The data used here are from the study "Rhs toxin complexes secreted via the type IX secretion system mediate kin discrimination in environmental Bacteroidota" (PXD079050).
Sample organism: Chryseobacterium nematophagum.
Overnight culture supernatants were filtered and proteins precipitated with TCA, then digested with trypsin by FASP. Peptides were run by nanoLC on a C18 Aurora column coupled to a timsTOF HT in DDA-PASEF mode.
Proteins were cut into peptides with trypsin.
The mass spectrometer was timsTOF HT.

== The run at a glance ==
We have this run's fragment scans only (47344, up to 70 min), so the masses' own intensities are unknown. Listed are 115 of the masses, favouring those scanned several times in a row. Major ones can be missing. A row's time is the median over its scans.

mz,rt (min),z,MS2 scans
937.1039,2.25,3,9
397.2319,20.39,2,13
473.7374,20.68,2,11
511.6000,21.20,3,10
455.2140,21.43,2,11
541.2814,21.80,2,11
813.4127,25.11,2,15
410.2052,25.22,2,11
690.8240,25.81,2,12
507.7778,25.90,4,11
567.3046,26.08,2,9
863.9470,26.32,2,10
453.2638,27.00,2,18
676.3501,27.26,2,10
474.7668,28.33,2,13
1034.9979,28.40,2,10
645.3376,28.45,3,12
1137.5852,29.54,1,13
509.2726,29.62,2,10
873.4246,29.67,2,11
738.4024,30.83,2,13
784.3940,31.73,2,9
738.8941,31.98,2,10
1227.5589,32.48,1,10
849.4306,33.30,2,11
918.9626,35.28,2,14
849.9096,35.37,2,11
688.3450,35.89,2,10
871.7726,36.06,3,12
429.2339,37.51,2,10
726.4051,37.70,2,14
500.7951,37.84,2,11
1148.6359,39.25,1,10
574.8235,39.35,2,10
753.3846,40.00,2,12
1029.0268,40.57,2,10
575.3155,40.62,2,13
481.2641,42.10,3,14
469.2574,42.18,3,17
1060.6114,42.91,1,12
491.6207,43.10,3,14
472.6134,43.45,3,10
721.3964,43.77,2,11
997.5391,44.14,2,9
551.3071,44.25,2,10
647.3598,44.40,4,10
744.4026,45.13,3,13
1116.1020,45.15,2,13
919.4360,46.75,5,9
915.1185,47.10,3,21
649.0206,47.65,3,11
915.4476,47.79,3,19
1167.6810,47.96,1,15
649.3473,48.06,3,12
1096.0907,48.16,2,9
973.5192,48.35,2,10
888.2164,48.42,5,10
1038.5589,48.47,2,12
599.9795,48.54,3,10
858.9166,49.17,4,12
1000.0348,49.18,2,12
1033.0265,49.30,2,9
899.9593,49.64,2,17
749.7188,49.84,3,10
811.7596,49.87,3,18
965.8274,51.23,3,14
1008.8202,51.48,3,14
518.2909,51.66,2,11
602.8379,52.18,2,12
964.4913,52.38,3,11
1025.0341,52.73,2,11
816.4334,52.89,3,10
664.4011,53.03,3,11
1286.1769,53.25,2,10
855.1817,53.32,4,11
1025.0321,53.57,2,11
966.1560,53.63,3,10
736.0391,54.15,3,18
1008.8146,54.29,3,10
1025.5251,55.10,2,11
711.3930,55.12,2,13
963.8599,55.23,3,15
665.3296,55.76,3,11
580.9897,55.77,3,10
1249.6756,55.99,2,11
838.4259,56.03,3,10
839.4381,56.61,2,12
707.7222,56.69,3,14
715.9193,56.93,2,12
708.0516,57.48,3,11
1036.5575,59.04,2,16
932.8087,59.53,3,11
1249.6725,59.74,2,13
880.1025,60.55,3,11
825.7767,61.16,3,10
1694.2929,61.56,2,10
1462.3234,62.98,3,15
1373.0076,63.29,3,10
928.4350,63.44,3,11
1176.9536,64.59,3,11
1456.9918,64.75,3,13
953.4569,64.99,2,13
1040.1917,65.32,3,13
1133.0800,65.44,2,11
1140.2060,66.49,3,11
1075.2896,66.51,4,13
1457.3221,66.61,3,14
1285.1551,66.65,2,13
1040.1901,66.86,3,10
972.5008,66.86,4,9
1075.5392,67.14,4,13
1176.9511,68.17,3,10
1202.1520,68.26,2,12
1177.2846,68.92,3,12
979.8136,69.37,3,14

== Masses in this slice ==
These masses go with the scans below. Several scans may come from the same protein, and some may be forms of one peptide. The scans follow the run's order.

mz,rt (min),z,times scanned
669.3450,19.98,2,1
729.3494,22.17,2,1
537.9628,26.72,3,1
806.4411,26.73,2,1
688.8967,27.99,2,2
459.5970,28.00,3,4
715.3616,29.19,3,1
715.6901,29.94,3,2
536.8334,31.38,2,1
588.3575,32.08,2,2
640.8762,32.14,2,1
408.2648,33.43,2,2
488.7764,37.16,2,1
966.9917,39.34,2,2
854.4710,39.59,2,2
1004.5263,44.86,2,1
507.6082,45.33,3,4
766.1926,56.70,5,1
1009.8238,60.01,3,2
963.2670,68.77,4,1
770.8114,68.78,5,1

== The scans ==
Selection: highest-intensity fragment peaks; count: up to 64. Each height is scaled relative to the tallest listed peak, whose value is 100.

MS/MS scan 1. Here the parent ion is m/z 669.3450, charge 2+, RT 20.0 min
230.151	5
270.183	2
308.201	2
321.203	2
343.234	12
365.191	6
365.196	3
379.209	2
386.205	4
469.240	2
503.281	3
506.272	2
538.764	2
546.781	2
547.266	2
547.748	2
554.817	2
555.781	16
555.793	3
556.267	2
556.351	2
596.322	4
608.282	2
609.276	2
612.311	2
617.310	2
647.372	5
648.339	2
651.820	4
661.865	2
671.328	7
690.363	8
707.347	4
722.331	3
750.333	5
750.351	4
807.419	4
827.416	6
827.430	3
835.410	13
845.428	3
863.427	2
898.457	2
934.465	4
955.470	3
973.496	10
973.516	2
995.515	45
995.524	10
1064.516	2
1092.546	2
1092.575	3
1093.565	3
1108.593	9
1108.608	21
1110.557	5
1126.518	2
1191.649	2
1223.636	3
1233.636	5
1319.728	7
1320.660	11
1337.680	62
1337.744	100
Identified fragments: 365.191 = b3 | 386.205 = y3-18 | 503.281 = y4 | 546.781 = y9-18^2 | 547.266 = y9-17^2 | 555.781 = y9^2 | 608.282 = b5 | 612.311 = y10^2 | 722.331 = b6 | 827.430 = y7-18 | 835.410 = b7 | 845.428 = y7 | 934.465 = b8 | 955.470 = y8-18 | 973.496 = y8 | 1092.546 = y9-18 | 1110.557 = y9 | 1223.636 = y10 | 1337.680 = prec
Candidates: {"NLHQDNLVEQK": 0.99}
From: PglZ domain-containing protein (D1632_06725, A0A3M7LCT1)

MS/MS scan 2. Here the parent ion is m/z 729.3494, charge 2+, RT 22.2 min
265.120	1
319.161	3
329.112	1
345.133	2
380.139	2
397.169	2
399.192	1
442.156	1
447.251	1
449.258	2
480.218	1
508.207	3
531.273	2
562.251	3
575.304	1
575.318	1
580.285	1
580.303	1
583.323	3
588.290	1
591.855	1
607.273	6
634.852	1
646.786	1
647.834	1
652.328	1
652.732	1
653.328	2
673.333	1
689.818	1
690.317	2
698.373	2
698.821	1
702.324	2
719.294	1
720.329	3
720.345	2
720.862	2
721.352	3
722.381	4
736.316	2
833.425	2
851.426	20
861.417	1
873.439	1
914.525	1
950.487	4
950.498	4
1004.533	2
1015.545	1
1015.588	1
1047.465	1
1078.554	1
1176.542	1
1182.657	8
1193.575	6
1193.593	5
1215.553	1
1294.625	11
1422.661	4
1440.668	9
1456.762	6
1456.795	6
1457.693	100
Identified fragments: 265.120 = b2 | 319.161 = y3 | 380.139 = b3 | 447.251 = y4 | 508.207 = b4 | 531.273 = y9-17^2 | 575.318 = y5 | 588.290 = y10-18^2 | 607.273 = b5 | 719.294 = b6-17 | 720.345 = prec-18^2 | 722.381 = y6 | 736.316 = b6 | 833.425 = y7-18 | 851.426 = y7 | 950.498 = y8 | 1078.554 = y9 | 1176.542 = y10-17 | 1193.575 = y10 | 1294.625 = y11 | 1457.693 = prec
Candidates: {"YTDQVEFQKGDK": 0.99}
From: Uncharacterized protein (D1632_00015, A0A3M7LF57)

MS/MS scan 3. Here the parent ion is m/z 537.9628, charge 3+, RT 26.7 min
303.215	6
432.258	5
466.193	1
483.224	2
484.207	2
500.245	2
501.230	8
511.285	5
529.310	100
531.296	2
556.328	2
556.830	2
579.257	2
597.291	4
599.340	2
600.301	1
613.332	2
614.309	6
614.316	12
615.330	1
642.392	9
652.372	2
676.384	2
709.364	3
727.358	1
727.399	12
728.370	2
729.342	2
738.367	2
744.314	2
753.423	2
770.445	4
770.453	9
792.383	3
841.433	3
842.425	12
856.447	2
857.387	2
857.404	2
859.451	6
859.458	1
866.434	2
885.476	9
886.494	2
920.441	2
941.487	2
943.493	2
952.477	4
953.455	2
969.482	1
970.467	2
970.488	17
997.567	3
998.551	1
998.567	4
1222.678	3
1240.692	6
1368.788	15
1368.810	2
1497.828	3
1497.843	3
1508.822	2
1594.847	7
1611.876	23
Identified fragments: 303.215 = y2 | 432.258 = y3 | 483.224 = b4-18 | 484.207 = b4-17 | 501.230 = b4 | 529.310 = y4 | 556.328 = y9^2 | 597.291 = b5-17 | 614.316 = b5 | 642.392 = y5 | 676.384 = y11-17^2 | 727.399 = b6 | 753.423 = y6-17 | 770.453 = y6 | 842.425 = b7 | 885.476 = y7 | 952.477 = b8-18 | 953.455 = b8-17 | 970.488 = b8 | 998.567 = y8 | 1222.678 = y10-18 | 1240.692 = y10 | 1368.788 = y11 | 1497.828 = y12 | 1611.876 = prec
Candidates: {"NQ(deam)KEIIDQIPEKR": 0.70, "N(deam)QKEIIDQIPEKR": 0.25}
The site of the modification is ambiguous.
From: Uncharacterized protein (D1632_00015, A0A3M7LF57)

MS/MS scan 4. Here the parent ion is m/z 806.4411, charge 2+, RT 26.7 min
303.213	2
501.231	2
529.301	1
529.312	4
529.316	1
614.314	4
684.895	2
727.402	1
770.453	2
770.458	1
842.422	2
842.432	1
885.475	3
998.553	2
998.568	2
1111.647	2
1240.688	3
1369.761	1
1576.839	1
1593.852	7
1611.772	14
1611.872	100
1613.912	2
Identified fragments: 303.213 = y2 | 501.231 = b4 | 529.312 = y4 | 614.314 = b5 | 684.895 = y11^2 | 727.402 = b6 | 770.453 = y6 | 842.422 = b7 | 885.475 = y7 | 998.568 = y8 | 1111.647 = y9 | 1240.688 = y10 | 1611.872 = prec
Candidates: {"NQ(deam)KEIIDQIPEKR": 0.60, "N(deam)QKEIIDQIPEKR": 0.35}
The site of the modification is ambiguous.
From: Uncharacterized protein (D1632_00015, A0A3M7LF57)

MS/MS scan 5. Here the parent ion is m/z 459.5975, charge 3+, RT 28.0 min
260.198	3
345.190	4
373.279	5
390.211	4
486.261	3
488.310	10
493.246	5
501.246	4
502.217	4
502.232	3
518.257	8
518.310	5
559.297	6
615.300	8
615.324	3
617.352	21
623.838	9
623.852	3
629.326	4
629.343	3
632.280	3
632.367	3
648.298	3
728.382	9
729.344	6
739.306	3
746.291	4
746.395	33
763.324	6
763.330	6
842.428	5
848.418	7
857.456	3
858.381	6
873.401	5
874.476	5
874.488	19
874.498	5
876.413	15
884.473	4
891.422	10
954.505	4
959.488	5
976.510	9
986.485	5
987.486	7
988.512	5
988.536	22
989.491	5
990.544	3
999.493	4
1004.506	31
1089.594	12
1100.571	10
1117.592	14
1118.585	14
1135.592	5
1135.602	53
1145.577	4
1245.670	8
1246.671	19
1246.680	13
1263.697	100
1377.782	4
Identified fragments: 260.198 = y2 | 373.279 = y3 | 390.211 = internal KFN | 486.261 = y8-17^2 | 488.310 = y4 | 502.217 = internal KEED | 518.310 = internal KFNK | 559.297 = b9^2 | 617.352 = y5 | 623.838 = y10-17^2 | 728.382 = y6-18 | 746.395 = y6 | 857.456 = y7-17 | 874.488 = y7 | 976.510 = a8 | 986.485 = b8-18 | 987.486 = b8-17 | 988.536 = y8 | 1004.506 = b8 | 1089.594 = a9 | 1100.571 = b9-17 | 1117.592 = b9 | 1118.585 = y9-17 | 1135.602 = y9 | 1245.670 = y10-18 | 1246.671 = y10-17 | 1263.697 = y10
Candidates: {"IKFNKEEDLIK": 0.99}
From: Uncharacterized protein (D1632_00015, A0A3M7LF57)

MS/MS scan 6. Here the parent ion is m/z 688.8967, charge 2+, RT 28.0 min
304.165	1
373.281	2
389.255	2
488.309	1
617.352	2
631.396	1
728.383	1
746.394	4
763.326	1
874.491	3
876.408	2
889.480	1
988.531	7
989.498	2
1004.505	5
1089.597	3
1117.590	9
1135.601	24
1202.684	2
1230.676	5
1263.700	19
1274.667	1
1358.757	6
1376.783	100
Same neutral mass as scan 5, in a different charge state and at about the same time. Recurring here: that scan's y3, y4, y5, y6, y7, y8, y9 and y10.
Identified fragments: 373.281 = y3 | 389.255 = b3 | 488.309 = y4 | 617.352 = y5 | 631.396 = b5 | 728.383 = y6-18 | 746.394 = y6 | 874.491 = y7 | 889.480 = b7 | 988.531 = y8 | 1004.505 = b8 | 1089.597 = a9 | 1117.590 = b9 | 1135.601 = y9 | 1202.684 = a10 | 1230.676 = b10 | 1263.700 = y10 | 1376.783 = prec
Candidates: {"IKFNKEEDLIK": 0.99}
From: Uncharacterized protein (D1632_00015, A0A3M7LF57)

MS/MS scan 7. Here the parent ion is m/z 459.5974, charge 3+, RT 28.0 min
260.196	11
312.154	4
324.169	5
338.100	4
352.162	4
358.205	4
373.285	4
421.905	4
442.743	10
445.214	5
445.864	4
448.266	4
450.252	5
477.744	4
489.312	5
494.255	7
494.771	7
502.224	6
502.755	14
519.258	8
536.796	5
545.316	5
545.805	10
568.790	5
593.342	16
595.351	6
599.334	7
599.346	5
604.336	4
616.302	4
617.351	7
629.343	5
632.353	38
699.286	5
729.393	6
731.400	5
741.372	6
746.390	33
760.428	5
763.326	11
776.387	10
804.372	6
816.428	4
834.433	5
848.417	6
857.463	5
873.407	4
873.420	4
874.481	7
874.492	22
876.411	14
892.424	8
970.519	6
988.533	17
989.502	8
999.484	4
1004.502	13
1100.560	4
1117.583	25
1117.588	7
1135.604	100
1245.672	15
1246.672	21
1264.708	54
Same precursor as scan 5 and at about the same time. The peaks in common include that scan's b9, y2, y3, y5, y6, y7, y8 and y9.
Identified fragments: 260.196 = y2 | 373.285 = y3 | 421.905 = y10^3 | 494.771 = y8^2 | 502.755 = b8^2 | 519.258 = internal FNKE | 599.346 = y5-18 | 617.351 = y5 | 632.353 = y10^2 | 746.390 = y6 | 760.428 = b6 | 857.463 = y7-17 | 874.492 = y7 | 970.519 = y8-18 | 988.533 = y8 | 1004.502 = b8 | 1100.560 = b9-17 | 1117.588 = b9 | 1135.604 = y9 | 1245.672 = y10-18 | 1246.672 = y10-17
Candidates: {"IKFNKEEDLIK": 0.99}
From: Uncharacterized protein (D1632_00015, A0A3M7LF57)

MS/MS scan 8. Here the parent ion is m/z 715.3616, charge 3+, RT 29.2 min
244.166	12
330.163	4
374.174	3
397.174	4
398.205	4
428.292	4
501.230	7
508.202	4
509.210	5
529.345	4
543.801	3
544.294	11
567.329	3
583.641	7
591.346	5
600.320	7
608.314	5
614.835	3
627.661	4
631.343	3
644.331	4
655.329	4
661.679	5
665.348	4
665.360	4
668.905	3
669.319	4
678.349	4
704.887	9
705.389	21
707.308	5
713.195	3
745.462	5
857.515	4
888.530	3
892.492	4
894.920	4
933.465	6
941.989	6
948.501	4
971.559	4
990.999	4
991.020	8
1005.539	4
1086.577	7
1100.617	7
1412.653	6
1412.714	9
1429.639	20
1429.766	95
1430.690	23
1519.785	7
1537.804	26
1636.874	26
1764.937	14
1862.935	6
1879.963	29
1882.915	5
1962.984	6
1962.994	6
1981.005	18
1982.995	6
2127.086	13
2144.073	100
Against scan 2, the neutral mass is about 686.38 Da heavier. The peaks in common include scan 2's b4. Shifted by that mass: scan 2's y3 to 1005.539 (y9 here), y7 to 1537.804 (y13 here), y8 to 1636.874 (y14 here), y9 to 1764.937 (y15 here), y10 to 1879.963 (y16 here).
Identified fragments: 244.166 = y2 | 428.292 = y4 | 508.202 = b4 | 567.329 = y10^2 | 591.346 = y5 | 631.343 = y11^2 | 704.887 = y12^2 | 705.389 = y6 | 948.501 = y8 | 990.999 = y17^2 | 1005.539 = y9 | 1519.785 = y13-18 | 1537.804 = y13 | 1636.874 = y14 | 1764.937 = y15 | 1862.935 = y16-17 | 1879.963 = y16 | 1882.915 = b16-18 | 1962.994 = y17-18 | 1981.005 = y17 | 2144.073 = prec
Candidates: {"YTDQVEFQKGDKNYALPK": 0.99}
From: Uncharacterized protein (D1632_00015, A0A3M7LF57)

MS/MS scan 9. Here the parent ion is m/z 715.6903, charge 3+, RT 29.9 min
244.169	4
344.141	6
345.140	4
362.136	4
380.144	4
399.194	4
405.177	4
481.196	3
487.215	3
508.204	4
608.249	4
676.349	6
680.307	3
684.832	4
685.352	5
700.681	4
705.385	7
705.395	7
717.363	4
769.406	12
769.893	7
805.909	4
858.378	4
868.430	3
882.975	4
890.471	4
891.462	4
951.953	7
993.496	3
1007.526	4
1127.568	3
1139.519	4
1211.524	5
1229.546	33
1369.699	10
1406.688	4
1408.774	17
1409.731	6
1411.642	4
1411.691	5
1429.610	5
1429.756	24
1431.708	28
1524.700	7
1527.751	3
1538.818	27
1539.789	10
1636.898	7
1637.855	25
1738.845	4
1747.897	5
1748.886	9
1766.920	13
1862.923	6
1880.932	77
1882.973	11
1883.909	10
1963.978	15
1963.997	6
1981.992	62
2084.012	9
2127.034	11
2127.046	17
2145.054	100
Against scan 8, the neutral mass is about 0.99 Da heavier. Shared peaks include that scan's b4, y2 and y6. Moved by the same mass, divided by the ion's charge: scan 8's y12^2 to 705.385, y14 to 1637.855, y16 to 1880.932, y17 to 1981.992.
Identified fragments: 244.169 = y2 | 345.140 = internal TDQ | 362.136 = b3-18 | 380.144 = b3 | 508.204 = b4 | 705.385 = y12^2 | 705.395 = y6 | 769.893 = y13^2 | 1409.731 = y12 | 1637.855 = y14 | 1747.897 = y15-18 | 1748.886 = y15-17 | 1862.923 = y16-18 | 1880.932 = y16 | 1883.909 = b16-18 | 1963.978 = y17-18 | 1981.992 = y17 | 2145.054 = prec
Candidates: {"YTDQVEFQ(deam)KGDKNYALPK": 0.55}
From: Uncharacterized protein (D1632_00015, A0A3M7LF57), if the peptide is right

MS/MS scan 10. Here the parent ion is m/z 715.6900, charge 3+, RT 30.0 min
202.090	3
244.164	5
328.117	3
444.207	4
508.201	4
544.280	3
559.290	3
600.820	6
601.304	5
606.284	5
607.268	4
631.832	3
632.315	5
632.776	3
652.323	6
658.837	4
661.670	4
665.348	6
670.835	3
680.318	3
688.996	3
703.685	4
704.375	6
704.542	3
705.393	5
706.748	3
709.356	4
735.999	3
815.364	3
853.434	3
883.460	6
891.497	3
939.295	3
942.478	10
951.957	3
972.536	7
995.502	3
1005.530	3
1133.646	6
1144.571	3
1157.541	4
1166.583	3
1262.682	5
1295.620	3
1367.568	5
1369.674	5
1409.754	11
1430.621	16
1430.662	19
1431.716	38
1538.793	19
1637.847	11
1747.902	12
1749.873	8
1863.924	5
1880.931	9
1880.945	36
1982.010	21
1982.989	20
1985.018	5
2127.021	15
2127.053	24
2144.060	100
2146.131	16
Relative to scan 8, this peptide measures about 0.99 Da heavier. The peaks in common include that scan's b4, y2, y6 and y9. Moved by the same mass, divided by the ion's charge: scan 8's y11^2 to 631.832, y13 to 1538.793, y14 to 1637.847, y16 to 1880.945, y17 to 1982.010.
Identified fragments: 244.164 = y2 | 444.207 = internal TDQV | 508.201 = b4 | 607.268 = b5 | 631.832 = y11^2 | 705.393 = y6 | 883.460 = y15^2 | 1005.530 = y9 | 1133.646 = y10 | 1262.682 = y11 | 1409.754 = y12 | 1538.793 = y13 | 1637.847 = y14 | 1747.902 = y15-18 | 1863.924 = y16-17 | 1880.945 = y16 | 1982.010 = y17
Candidates: {"YTDQVEFQ(deam)KGDKNYALPK": 0.98}
From: Uncharacterized protein (D1632_00015, A0A3M7LF57)

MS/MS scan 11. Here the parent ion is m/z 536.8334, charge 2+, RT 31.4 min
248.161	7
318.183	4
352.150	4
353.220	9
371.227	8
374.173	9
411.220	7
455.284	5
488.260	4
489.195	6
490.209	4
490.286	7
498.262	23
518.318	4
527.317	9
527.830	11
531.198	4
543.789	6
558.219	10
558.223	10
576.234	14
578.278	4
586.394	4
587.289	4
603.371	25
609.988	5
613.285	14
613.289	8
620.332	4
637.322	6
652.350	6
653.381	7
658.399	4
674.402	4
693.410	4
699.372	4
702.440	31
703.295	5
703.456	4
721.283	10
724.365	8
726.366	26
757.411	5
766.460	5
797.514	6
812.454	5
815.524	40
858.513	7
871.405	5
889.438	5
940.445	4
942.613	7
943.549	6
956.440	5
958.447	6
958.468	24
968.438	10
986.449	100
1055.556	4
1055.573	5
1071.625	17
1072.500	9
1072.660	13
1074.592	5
Identified fragments: 248.161 = y2 | 353.220 = b3-18 | 371.227 = b3 | 455.284 = internal VLLE | 490.286 = y4 | 527.830 = prec-18^2 | 603.371 = y5 | 702.440 = y6 | 797.514 = y7-18 | 815.524 = y7 | 1072.660 = prec
Candidates: {"EKLVLLETK": 0.99}
From: Uncharacterized protein (D1632_00015, A0A3M7LF57)

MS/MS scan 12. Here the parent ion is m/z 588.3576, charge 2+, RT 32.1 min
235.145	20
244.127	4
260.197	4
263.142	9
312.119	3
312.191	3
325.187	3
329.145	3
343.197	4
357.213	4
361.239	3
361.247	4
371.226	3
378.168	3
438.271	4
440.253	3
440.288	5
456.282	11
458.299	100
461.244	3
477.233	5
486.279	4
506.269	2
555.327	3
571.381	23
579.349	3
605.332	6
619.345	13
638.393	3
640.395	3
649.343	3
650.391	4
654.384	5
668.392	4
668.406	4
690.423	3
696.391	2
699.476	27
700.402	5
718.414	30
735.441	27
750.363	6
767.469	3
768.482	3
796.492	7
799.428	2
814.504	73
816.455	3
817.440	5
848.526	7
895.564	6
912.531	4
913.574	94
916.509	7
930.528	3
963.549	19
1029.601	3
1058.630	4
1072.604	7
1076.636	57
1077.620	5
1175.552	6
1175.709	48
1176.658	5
Identified fragments: 235.145 = a2 | 260.197 = y2 | 263.142 = b2 | 312.191 = internal IPT | 343.197 = internal VDK | 357.213 = internal DKI | 361.247 = y3 | 378.168 = internal YVD | 440.288 = y4-18 | 456.282 = internal VDKI | 458.299 = y4 | 477.233 = b4 | 571.381 = y5 | 579.349 = prec-18^2 | 605.332 = b5 | 690.423 = a6 | 699.476 = y6 | 700.402 = b6-18 | 718.414 = b6 | 796.492 = y7-18 | 814.504 = y7 | 895.564 = y8-18 | 913.574 = y8 | 916.509 = b8 | 1029.601 = b9 | 1058.630 = y9-18 | 1076.636 = y9 | 1175.709 = prec
Candidates: {"VYVDKIPTLK": 0.99}
From: L-type lectin-like domain-containing protein (D1632_17705, A0A3M7L9A3)
Likely co-fragmented peptide: NVDLPSYLKK [z=2] - 329.145 = b3 | 735.441 = y6 | 848.526 = y7 | 963.549 = y8

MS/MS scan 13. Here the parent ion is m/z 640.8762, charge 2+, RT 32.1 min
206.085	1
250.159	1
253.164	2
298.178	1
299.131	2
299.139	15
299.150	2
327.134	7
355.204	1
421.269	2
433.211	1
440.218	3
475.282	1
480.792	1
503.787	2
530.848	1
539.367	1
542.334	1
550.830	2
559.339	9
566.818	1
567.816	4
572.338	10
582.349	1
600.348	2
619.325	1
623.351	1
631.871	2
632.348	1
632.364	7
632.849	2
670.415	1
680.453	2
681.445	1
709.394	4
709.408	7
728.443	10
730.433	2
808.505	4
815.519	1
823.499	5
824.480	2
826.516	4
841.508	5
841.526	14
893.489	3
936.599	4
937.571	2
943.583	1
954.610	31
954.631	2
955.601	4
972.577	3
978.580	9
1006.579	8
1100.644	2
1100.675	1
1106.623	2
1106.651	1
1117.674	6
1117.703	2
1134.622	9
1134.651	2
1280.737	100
Identified fragments: 298.178 = internal PSL | 299.139 = a2 | 327.134 = b2 | 355.204 = b5^2 | 421.269 = y7^2 | 440.218 = b3 | 475.282 = y4 | 503.787 = b8^2 | 550.830 = y9-17^2 | 559.339 = y9^2 | 567.816 = b9^2 | 572.338 = y5 | 631.871 = prec-18^2 | 632.364 = prec-17^2 | 709.408 = b5 | 728.443 = y6 | 823.499 = y7-18 | 841.526 = y7 | 893.489 = b7 | 936.599 = y8-18 | 937.571 = y8-17 | 954.610 = y8 | 978.580 = a8 | 1006.579 = b8 | 1100.644 = y9-17 | 1117.674 = y9 | 1134.622 = b9 | 1280.737 = prec
Candidates: {"YYLIRPSLQK": 0.99}
From: Immunity MXAN-0049 protein domain-containing protein (D1632_00150, A0A3M7LGF3)

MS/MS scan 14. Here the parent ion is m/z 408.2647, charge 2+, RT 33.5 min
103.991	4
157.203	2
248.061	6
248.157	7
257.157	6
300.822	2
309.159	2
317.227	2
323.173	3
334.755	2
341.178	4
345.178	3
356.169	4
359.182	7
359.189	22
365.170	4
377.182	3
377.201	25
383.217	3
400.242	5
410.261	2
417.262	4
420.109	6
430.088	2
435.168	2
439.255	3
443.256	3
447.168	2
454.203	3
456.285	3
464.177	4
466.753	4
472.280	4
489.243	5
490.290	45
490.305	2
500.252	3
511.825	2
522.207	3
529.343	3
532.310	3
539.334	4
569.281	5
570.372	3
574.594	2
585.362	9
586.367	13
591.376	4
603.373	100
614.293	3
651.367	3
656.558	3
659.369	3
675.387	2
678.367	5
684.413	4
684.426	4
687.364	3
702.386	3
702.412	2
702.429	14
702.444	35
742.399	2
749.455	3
Compared with scan 11, this peptide measures about 257.14 Da lighter. Shared peaks include scan 11's y2, y4, y5 and y6.
Identified fragments: 248.157 = y2 | 359.189 = y3-18 | 377.201 = y3 | 472.280 = y4-18 | 490.290 = y4 | 585.362 = y5-18 | 603.373 = y5 | 684.426 = y6-18 | 702.444 = y6
Candidates: {"LVLLETK": 0.98}
From: Uncharacterized protein (D1632_00015, A0A3M7LF57)

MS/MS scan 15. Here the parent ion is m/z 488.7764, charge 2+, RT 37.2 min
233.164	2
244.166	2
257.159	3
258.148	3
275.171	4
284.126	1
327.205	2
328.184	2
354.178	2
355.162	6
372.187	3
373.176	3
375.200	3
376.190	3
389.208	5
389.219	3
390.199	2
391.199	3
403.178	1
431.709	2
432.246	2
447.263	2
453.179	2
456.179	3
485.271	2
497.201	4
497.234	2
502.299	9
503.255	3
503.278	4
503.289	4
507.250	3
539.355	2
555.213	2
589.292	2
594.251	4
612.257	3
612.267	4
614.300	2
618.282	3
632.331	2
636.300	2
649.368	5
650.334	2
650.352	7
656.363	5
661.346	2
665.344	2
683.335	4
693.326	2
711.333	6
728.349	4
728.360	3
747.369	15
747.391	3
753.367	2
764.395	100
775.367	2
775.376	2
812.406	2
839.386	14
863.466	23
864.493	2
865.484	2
Identified fragments: 258.148 = y2-17 | 275.171 = y2 | 327.205 = b3 | 372.187 = y3-18 | 373.176 = y3-17 | 375.200 = internal NFL | 376.190 = internal FLN(deam) | 390.199 = y3 | 485.271 = y4-18 | 503.278 = y4 | 650.352 = y5 | 747.369 = y6-17 | 764.395 = y6 | 863.466 = y7
Candidates: {"LVNFLN(deam)QK": 0.55, "LVN(deam)FLNQK": 0.35}
The site of the modification is ambiguous.
From: Uncharacterized protein (D1632_00015, A0A3M7LF57)

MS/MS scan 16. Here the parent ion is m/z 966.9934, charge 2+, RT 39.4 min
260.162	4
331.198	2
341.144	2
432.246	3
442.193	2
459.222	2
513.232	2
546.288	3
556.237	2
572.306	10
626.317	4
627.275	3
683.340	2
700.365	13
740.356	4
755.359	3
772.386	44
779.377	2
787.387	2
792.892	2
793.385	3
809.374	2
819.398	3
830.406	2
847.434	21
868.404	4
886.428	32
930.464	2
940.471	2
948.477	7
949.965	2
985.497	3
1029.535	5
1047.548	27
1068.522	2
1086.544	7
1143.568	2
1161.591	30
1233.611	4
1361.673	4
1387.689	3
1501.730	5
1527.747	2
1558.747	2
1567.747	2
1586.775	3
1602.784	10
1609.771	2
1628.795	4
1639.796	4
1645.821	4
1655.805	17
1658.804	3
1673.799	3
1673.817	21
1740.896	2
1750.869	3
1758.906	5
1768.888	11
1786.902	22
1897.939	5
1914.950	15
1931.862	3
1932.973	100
Identified fragments: -
Candidates: not identified

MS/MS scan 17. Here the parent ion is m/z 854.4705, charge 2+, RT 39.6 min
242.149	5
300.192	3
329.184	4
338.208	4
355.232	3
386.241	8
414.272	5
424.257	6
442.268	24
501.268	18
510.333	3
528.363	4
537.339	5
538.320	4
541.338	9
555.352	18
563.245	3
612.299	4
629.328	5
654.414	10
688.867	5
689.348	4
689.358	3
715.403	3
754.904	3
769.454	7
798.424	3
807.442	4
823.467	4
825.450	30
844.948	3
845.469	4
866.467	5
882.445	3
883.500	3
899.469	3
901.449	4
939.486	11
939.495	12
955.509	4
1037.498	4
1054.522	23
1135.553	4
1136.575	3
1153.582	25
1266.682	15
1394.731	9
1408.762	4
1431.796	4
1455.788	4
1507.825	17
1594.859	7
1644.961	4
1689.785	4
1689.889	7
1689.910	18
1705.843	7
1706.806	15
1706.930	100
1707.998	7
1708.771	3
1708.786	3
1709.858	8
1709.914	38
Identified fragments: 414.272 = a5 | 424.257 = b5-18 | 442.268 = b5 | 537.339 = b6-18 | 555.352 = b6 | 654.414 = b7 | 845.469 = prec-18^2 | 955.509 = b10-17 | 1037.498 = y9-17 | 1054.522 = y9 | 1136.575 = y10-17 | 1153.582 = y10 | 1266.682 = y11 | 1594.859 = y15
Candidates: {"LGVATLVGNFAKKN(deam)M(ox)K": 0.40, "LGVATLVGN(deam)FAKKNM(ox)K": 0.10}
The site of the modification is ambiguous.
From: Phosphoribosyl-ATP pyrophosphatase (D1632_10485, A0A3M7LB63), if the peptide is right

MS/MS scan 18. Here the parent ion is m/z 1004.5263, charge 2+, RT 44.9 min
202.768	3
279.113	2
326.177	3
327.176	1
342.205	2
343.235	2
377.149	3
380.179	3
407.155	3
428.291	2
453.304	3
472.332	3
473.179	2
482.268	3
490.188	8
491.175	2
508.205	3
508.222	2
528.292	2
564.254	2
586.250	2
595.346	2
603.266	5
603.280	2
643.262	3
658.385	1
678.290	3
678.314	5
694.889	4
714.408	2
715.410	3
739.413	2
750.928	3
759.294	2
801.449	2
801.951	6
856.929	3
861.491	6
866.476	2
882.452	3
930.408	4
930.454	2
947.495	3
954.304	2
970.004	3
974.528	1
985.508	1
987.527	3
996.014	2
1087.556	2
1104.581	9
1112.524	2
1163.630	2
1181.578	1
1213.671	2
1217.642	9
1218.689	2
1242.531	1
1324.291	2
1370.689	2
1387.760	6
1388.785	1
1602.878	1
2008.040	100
Identified fragments: 343.235 = y3 | 407.155 = b3 | 490.188 = b4-18 | 491.175 = b4-17 | 508.205 = b4 | 603.280 = b5-18 | 678.314 = b6 | 714.408 = y7 | 750.928 = y14^2 | 801.449 = y15^2 | 861.491 = y8 | 947.495 = y17^2 | 996.014 = prec-17^2 | 1087.556 = y10-17 | 1104.581 = y10 | 1217.642 = y11 | 1387.760 = y13 | 2008.040 = prec
Candidates: {"NYETIGILENFGGQ(deam)KPVK": 0.95}
From: GLPGLI family protein (D1632_03885, A0A3M7LGK6)

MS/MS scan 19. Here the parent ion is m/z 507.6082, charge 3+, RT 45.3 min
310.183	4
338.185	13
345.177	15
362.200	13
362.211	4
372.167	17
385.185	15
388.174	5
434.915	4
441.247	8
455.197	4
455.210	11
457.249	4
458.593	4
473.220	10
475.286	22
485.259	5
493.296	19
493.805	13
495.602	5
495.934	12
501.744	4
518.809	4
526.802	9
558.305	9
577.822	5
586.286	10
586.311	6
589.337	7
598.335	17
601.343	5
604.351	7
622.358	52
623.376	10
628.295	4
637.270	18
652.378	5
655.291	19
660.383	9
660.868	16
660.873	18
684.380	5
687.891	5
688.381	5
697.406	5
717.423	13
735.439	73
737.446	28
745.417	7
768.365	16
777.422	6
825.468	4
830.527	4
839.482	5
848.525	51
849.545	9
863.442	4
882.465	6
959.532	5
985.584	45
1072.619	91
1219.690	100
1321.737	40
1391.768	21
Identified fragments: 338.185 = internal SHI | 345.177 = y3-17 | 362.200 = y3 | 372.167 = internal FSH | 475.286 = y4 | 493.296 = y8^2 | 601.343 = y10-18^2 | 604.351 = y5-18 | 622.358 = y5 | 655.291 = b6-18 | 660.868 = y11^2 | 717.423 = y6-18 | 735.439 = y6 | 768.365 = b7-18 | 830.527 = y7-18 | 848.525 = y7 | 985.584 = y8 | 1072.619 = y9 | 1219.690 = y10 | 1391.768 = y12
Candidates: {"EATFSHILFLNTK": 0.99}
From: Uncharacterized protein (D1632_00015, A0A3M7LF57)

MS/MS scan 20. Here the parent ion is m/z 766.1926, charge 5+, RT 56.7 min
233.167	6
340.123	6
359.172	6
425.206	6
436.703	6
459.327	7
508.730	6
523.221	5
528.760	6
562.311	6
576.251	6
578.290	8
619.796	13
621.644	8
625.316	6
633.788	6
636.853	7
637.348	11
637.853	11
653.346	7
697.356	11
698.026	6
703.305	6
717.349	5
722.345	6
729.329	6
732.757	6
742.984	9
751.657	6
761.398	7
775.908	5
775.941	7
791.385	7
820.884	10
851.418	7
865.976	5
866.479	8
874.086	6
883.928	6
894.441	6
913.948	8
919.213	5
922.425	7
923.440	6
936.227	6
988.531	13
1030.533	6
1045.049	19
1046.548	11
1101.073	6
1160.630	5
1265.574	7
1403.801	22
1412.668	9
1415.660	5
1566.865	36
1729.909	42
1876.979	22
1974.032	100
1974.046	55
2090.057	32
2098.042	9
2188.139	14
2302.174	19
Identified fragments: 523.221 = internal DPFY | 636.853 = y11-18^2 | 637.348 = y11-17^2 | 637.853 = y11-17^2+i | 1045.049 = y17^2 | 1265.574 = b12 | 1403.801 = y12 | 1412.668 = b13 | 1566.865 = y13 | 1729.909 = y14 | 1876.979 = y15 | 1974.032 = y16 | 2188.139 = y18 | 2302.174 = y19
Candidates: {"AANSFAEDKPAYFLNVDPFYYIQTDKGFIKEPK": 0.90}
From: Uncharacterized protein (D1632_00015, A0A3M7LF57)

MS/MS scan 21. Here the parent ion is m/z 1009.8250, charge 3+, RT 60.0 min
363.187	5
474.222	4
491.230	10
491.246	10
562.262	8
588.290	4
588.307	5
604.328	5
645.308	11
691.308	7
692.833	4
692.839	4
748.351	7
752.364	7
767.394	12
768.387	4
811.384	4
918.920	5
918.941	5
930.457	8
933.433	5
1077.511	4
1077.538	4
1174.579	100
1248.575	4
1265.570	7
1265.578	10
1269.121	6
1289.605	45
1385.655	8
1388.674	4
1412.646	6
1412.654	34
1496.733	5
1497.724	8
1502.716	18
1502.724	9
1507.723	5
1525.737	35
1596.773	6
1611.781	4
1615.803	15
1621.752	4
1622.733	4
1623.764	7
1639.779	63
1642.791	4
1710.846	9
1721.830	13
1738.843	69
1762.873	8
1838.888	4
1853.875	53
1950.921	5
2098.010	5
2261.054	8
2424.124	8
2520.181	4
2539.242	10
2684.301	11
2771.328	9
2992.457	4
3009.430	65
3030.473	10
Compared with scan 20, the neutral mass is about 799.47 Da lighter. Recurring here: scan 20's b12 and b13. Moved by the same mass, divided by the ion's charge: that scan's y12 to 604.328 (y5 here), y13 to 767.394 (y6 here), y14 to 930.457 (y7 here), y16 to 1174.579 (y9 here), y17^2 to 645.308 (y10^2 here).
Identified fragments: 363.187 = y3 | 474.222 = y4-17 | 491.230 = b5 | 491.246 = y4 | 562.262 = b6 | 604.328 = y5 | 645.308 = y10^2 | 691.308 = b7 | 767.394 = y6 | 811.384 = b15-18^2 | 918.920 = b17-17^2 | 930.457 = y7 | 1077.538 = y8 | 1174.579 = y9 | 1265.578 = b12 | 1269.121 = b22^2 | 1289.605 = y10 | 1388.674 = y11 | 1412.646 = b13 | 1502.716 = y12 | 1507.723 = b14-18 | 1525.737 = b14 | 1611.781 = a15 | 1615.803 = y13 | 1621.752 = b15-18 | 1622.733 = b15-17 | 1639.779 = b15 | 1710.846 = a16 | 1721.830 = b16-17 | 1738.843 = b16 | 1762.873 = y14 | 1853.875 = b17 | 1950.921 = b18 | 2098.010 = b19 | 2261.054 = b20 | 2424.124 = b21 | 2520.181 = b22-17 | 2684.301 = y22 | 2771.328 = y23
Candidates: {"AANSFAEDKPAYFLNVDPFYYIQTDK": 0.99}
From: Uncharacterized protein (D1632_00015, A0A3M7LF57)

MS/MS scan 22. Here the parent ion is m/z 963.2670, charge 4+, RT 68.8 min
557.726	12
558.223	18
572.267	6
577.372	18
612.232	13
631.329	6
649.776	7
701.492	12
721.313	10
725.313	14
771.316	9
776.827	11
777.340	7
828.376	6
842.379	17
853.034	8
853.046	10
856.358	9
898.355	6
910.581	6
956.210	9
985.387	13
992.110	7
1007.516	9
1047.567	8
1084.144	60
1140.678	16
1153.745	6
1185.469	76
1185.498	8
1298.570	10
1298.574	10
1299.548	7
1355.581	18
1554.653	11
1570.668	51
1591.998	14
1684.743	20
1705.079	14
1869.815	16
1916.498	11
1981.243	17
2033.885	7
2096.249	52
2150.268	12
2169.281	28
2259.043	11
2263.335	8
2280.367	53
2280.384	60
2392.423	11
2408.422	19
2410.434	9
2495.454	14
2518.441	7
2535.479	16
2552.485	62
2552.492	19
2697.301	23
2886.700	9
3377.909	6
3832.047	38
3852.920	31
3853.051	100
Identified fragments: 557.726 = b9^2 | 577.372 = y10^2 | 612.232 = b5 | 649.776 = b11^2 | 701.492 = y6 | 725.313 = b6 | 776.827 = b14-18^2 | 842.379 = b15^2 | 853.046 = y15^2 | 856.358 = b7 | 985.387 = b8 | 1084.144 = y19^2 | 1140.678 = y20^2 | 1153.745 = y10 | 1185.469 = b10 | 1298.570 = b11 | 1355.581 = b12 | 1570.668 = b14 | 1591.998 = y14 | 1705.079 = y15 | 1869.815 = b17 | 1981.243 = y17 | 2096.249 = y18 | 2150.268 = y19-17 | 2259.043 = b20 | 2263.335 = y20-17 | 2280.367 = y20 | 2408.422 = y21 | 2495.454 = y22 | 2535.479 = y23-17 | 2552.485 = y23 | 2697.301 = b24
Candidates: {"SEEEHIMEEAIGSQIADYILKPVNPNQILLSLKK": 0.99}
From: PglZ domain-containing protein (D1632_06725, A0A3M7LCT1)

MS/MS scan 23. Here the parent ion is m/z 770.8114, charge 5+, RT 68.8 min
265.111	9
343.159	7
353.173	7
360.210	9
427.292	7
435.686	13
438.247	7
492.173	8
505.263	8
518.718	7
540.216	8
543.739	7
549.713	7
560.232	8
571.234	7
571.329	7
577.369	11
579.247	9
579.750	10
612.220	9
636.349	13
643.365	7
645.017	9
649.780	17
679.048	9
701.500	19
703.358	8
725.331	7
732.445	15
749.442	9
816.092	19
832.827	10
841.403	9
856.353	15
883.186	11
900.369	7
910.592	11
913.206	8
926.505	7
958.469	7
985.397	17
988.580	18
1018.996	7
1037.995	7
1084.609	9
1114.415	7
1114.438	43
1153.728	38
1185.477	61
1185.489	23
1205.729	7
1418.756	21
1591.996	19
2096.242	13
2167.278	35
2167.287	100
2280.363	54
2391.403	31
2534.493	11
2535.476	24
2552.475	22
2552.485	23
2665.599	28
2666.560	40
Same neutral mass as scan 22, at another charge and at about the same time. Recurring here: that scan's b11^2, y6, y10, y10^2, y14, y18, y20 and y23.
Identified fragments: 427.292 = internal ILLS | 505.263 = internal DYIL | 577.369 = y10^2 | 612.220 = b5 | 649.780 = b11^2 | 701.500 = y6 | 732.445 = y13^2 | 856.353 = b7 | 985.397 = b8 | 1114.438 = b9 | 1153.728 = y10 | 1185.477 = b10 | 1591.996 = y14 | 2096.242 = y18 | 2167.287 = y19 | 2280.363 = y20 | 2391.403 = y21-17 | 2534.493 = y23-18 | 2535.476 = y23-17 | 2552.485 = y23 | 2665.599 = y24
Candidates: {"SEEEHIMEEAIGSQIADYILKPVNPNQILLSLKK": 0.90}
From: PglZ domain-containing protein (D1632_06725, A0A3M7LCT1)

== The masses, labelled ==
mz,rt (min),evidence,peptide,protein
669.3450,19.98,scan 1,NLHQDNLVEQK,PglZ domain-containing protein (A0A3M7LCT1)
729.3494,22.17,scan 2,YTDQVEFQKGDK,Uncharacterized protein (A0A3M7LF57)
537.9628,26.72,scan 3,NQ(deam)KEIIDQIPEKR (site uncertain),Uncharacterized protein (A0A3M7LF57)
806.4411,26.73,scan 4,NQ(deam)KEIIDQIPEKR (site uncertain),Uncharacterized protein (A0A3M7LF57)
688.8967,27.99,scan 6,IKFNKEEDLIK,Uncharacterized protein (A0A3M7LF57)
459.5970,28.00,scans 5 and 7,IKFNKEEDLIK,Uncharacterized protein (A0A3M7LF57)
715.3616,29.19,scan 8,YTDQVEFQKGDKNYALPK,Uncharacterized protein (A0A3M7LF57)
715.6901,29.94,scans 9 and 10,YTDQVEFQ(deam)KGDKNYALPK,Uncharacterized protein (A0A3M7LF57)
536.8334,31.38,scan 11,EKLVLLETK,Uncharacterized protein (A0A3M7LF57)
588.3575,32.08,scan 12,VYVDKIPTLK,L-type lectin-like domain-containing protein (A0A3M7L9A3)
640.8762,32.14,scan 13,YYLIRPSLQK,Immunity MXAN-0049 protein domain-containing protein (A0A3M7LGF3)
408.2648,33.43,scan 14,LVLLETK,Uncharacterized protein (A0A3M7LF57)
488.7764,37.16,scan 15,LVNFLN(deam)QK (site uncertain),Uncharacterized protein (A0A3M7LF57)
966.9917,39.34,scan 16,not assigned,-
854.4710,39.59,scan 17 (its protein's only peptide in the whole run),LGVATLVGNFAKKN(deam)M(ox)K (only a guess),"Phosphoribosyl-ATP pyrophosphatase (A0A3M7LB63), if the peptide is right (rests on one peptide)"
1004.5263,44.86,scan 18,NYETIGILENFGGQ(deam)KPVK,GLPGLI family protein (A0A3M7LGK6)
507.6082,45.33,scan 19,EATFSHILFLNTK,Uncharacterized protein (A0A3M7LF57)
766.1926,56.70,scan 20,AANSFAEDKPAYFLNVDPFYYIQTDKGFIKEPK,Uncharacterized protein (A0A3M7LF57)
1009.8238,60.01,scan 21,AANSFAEDKPAYFLNVDPFYYIQTDK,Uncharacterized protein (A0A3M7LF57)
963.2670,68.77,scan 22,SEEEHIMEEAIGSQIADYILKPVNPNQILLSLKK,PglZ domain-containing protein (A0A3M7LCT1)
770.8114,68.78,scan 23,SEEEHIMEEAIGSQIADYILKPVNPNQILLSLKK,PglZ domain-containing protein (A0A3M7LCT1)

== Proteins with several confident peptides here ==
- Scans 1, 22 and 23: 2 peptides of PglZ domain-containing protein (D1632_06725, A0A3M7LCT1). These scans cover residues 83-127 of its 514 residues.
- Scans 2, 3, 4, 5, 6, 7, 8, 10, 11, 14, 15, 19, 20 and 21: 10 peptides of Uncharacterized protein (D1632_00015, A0A3M7LF57). These scans cover residues 85-124, 155-200 and 212-230 of its 230 residues. Scan 9 may belong here too.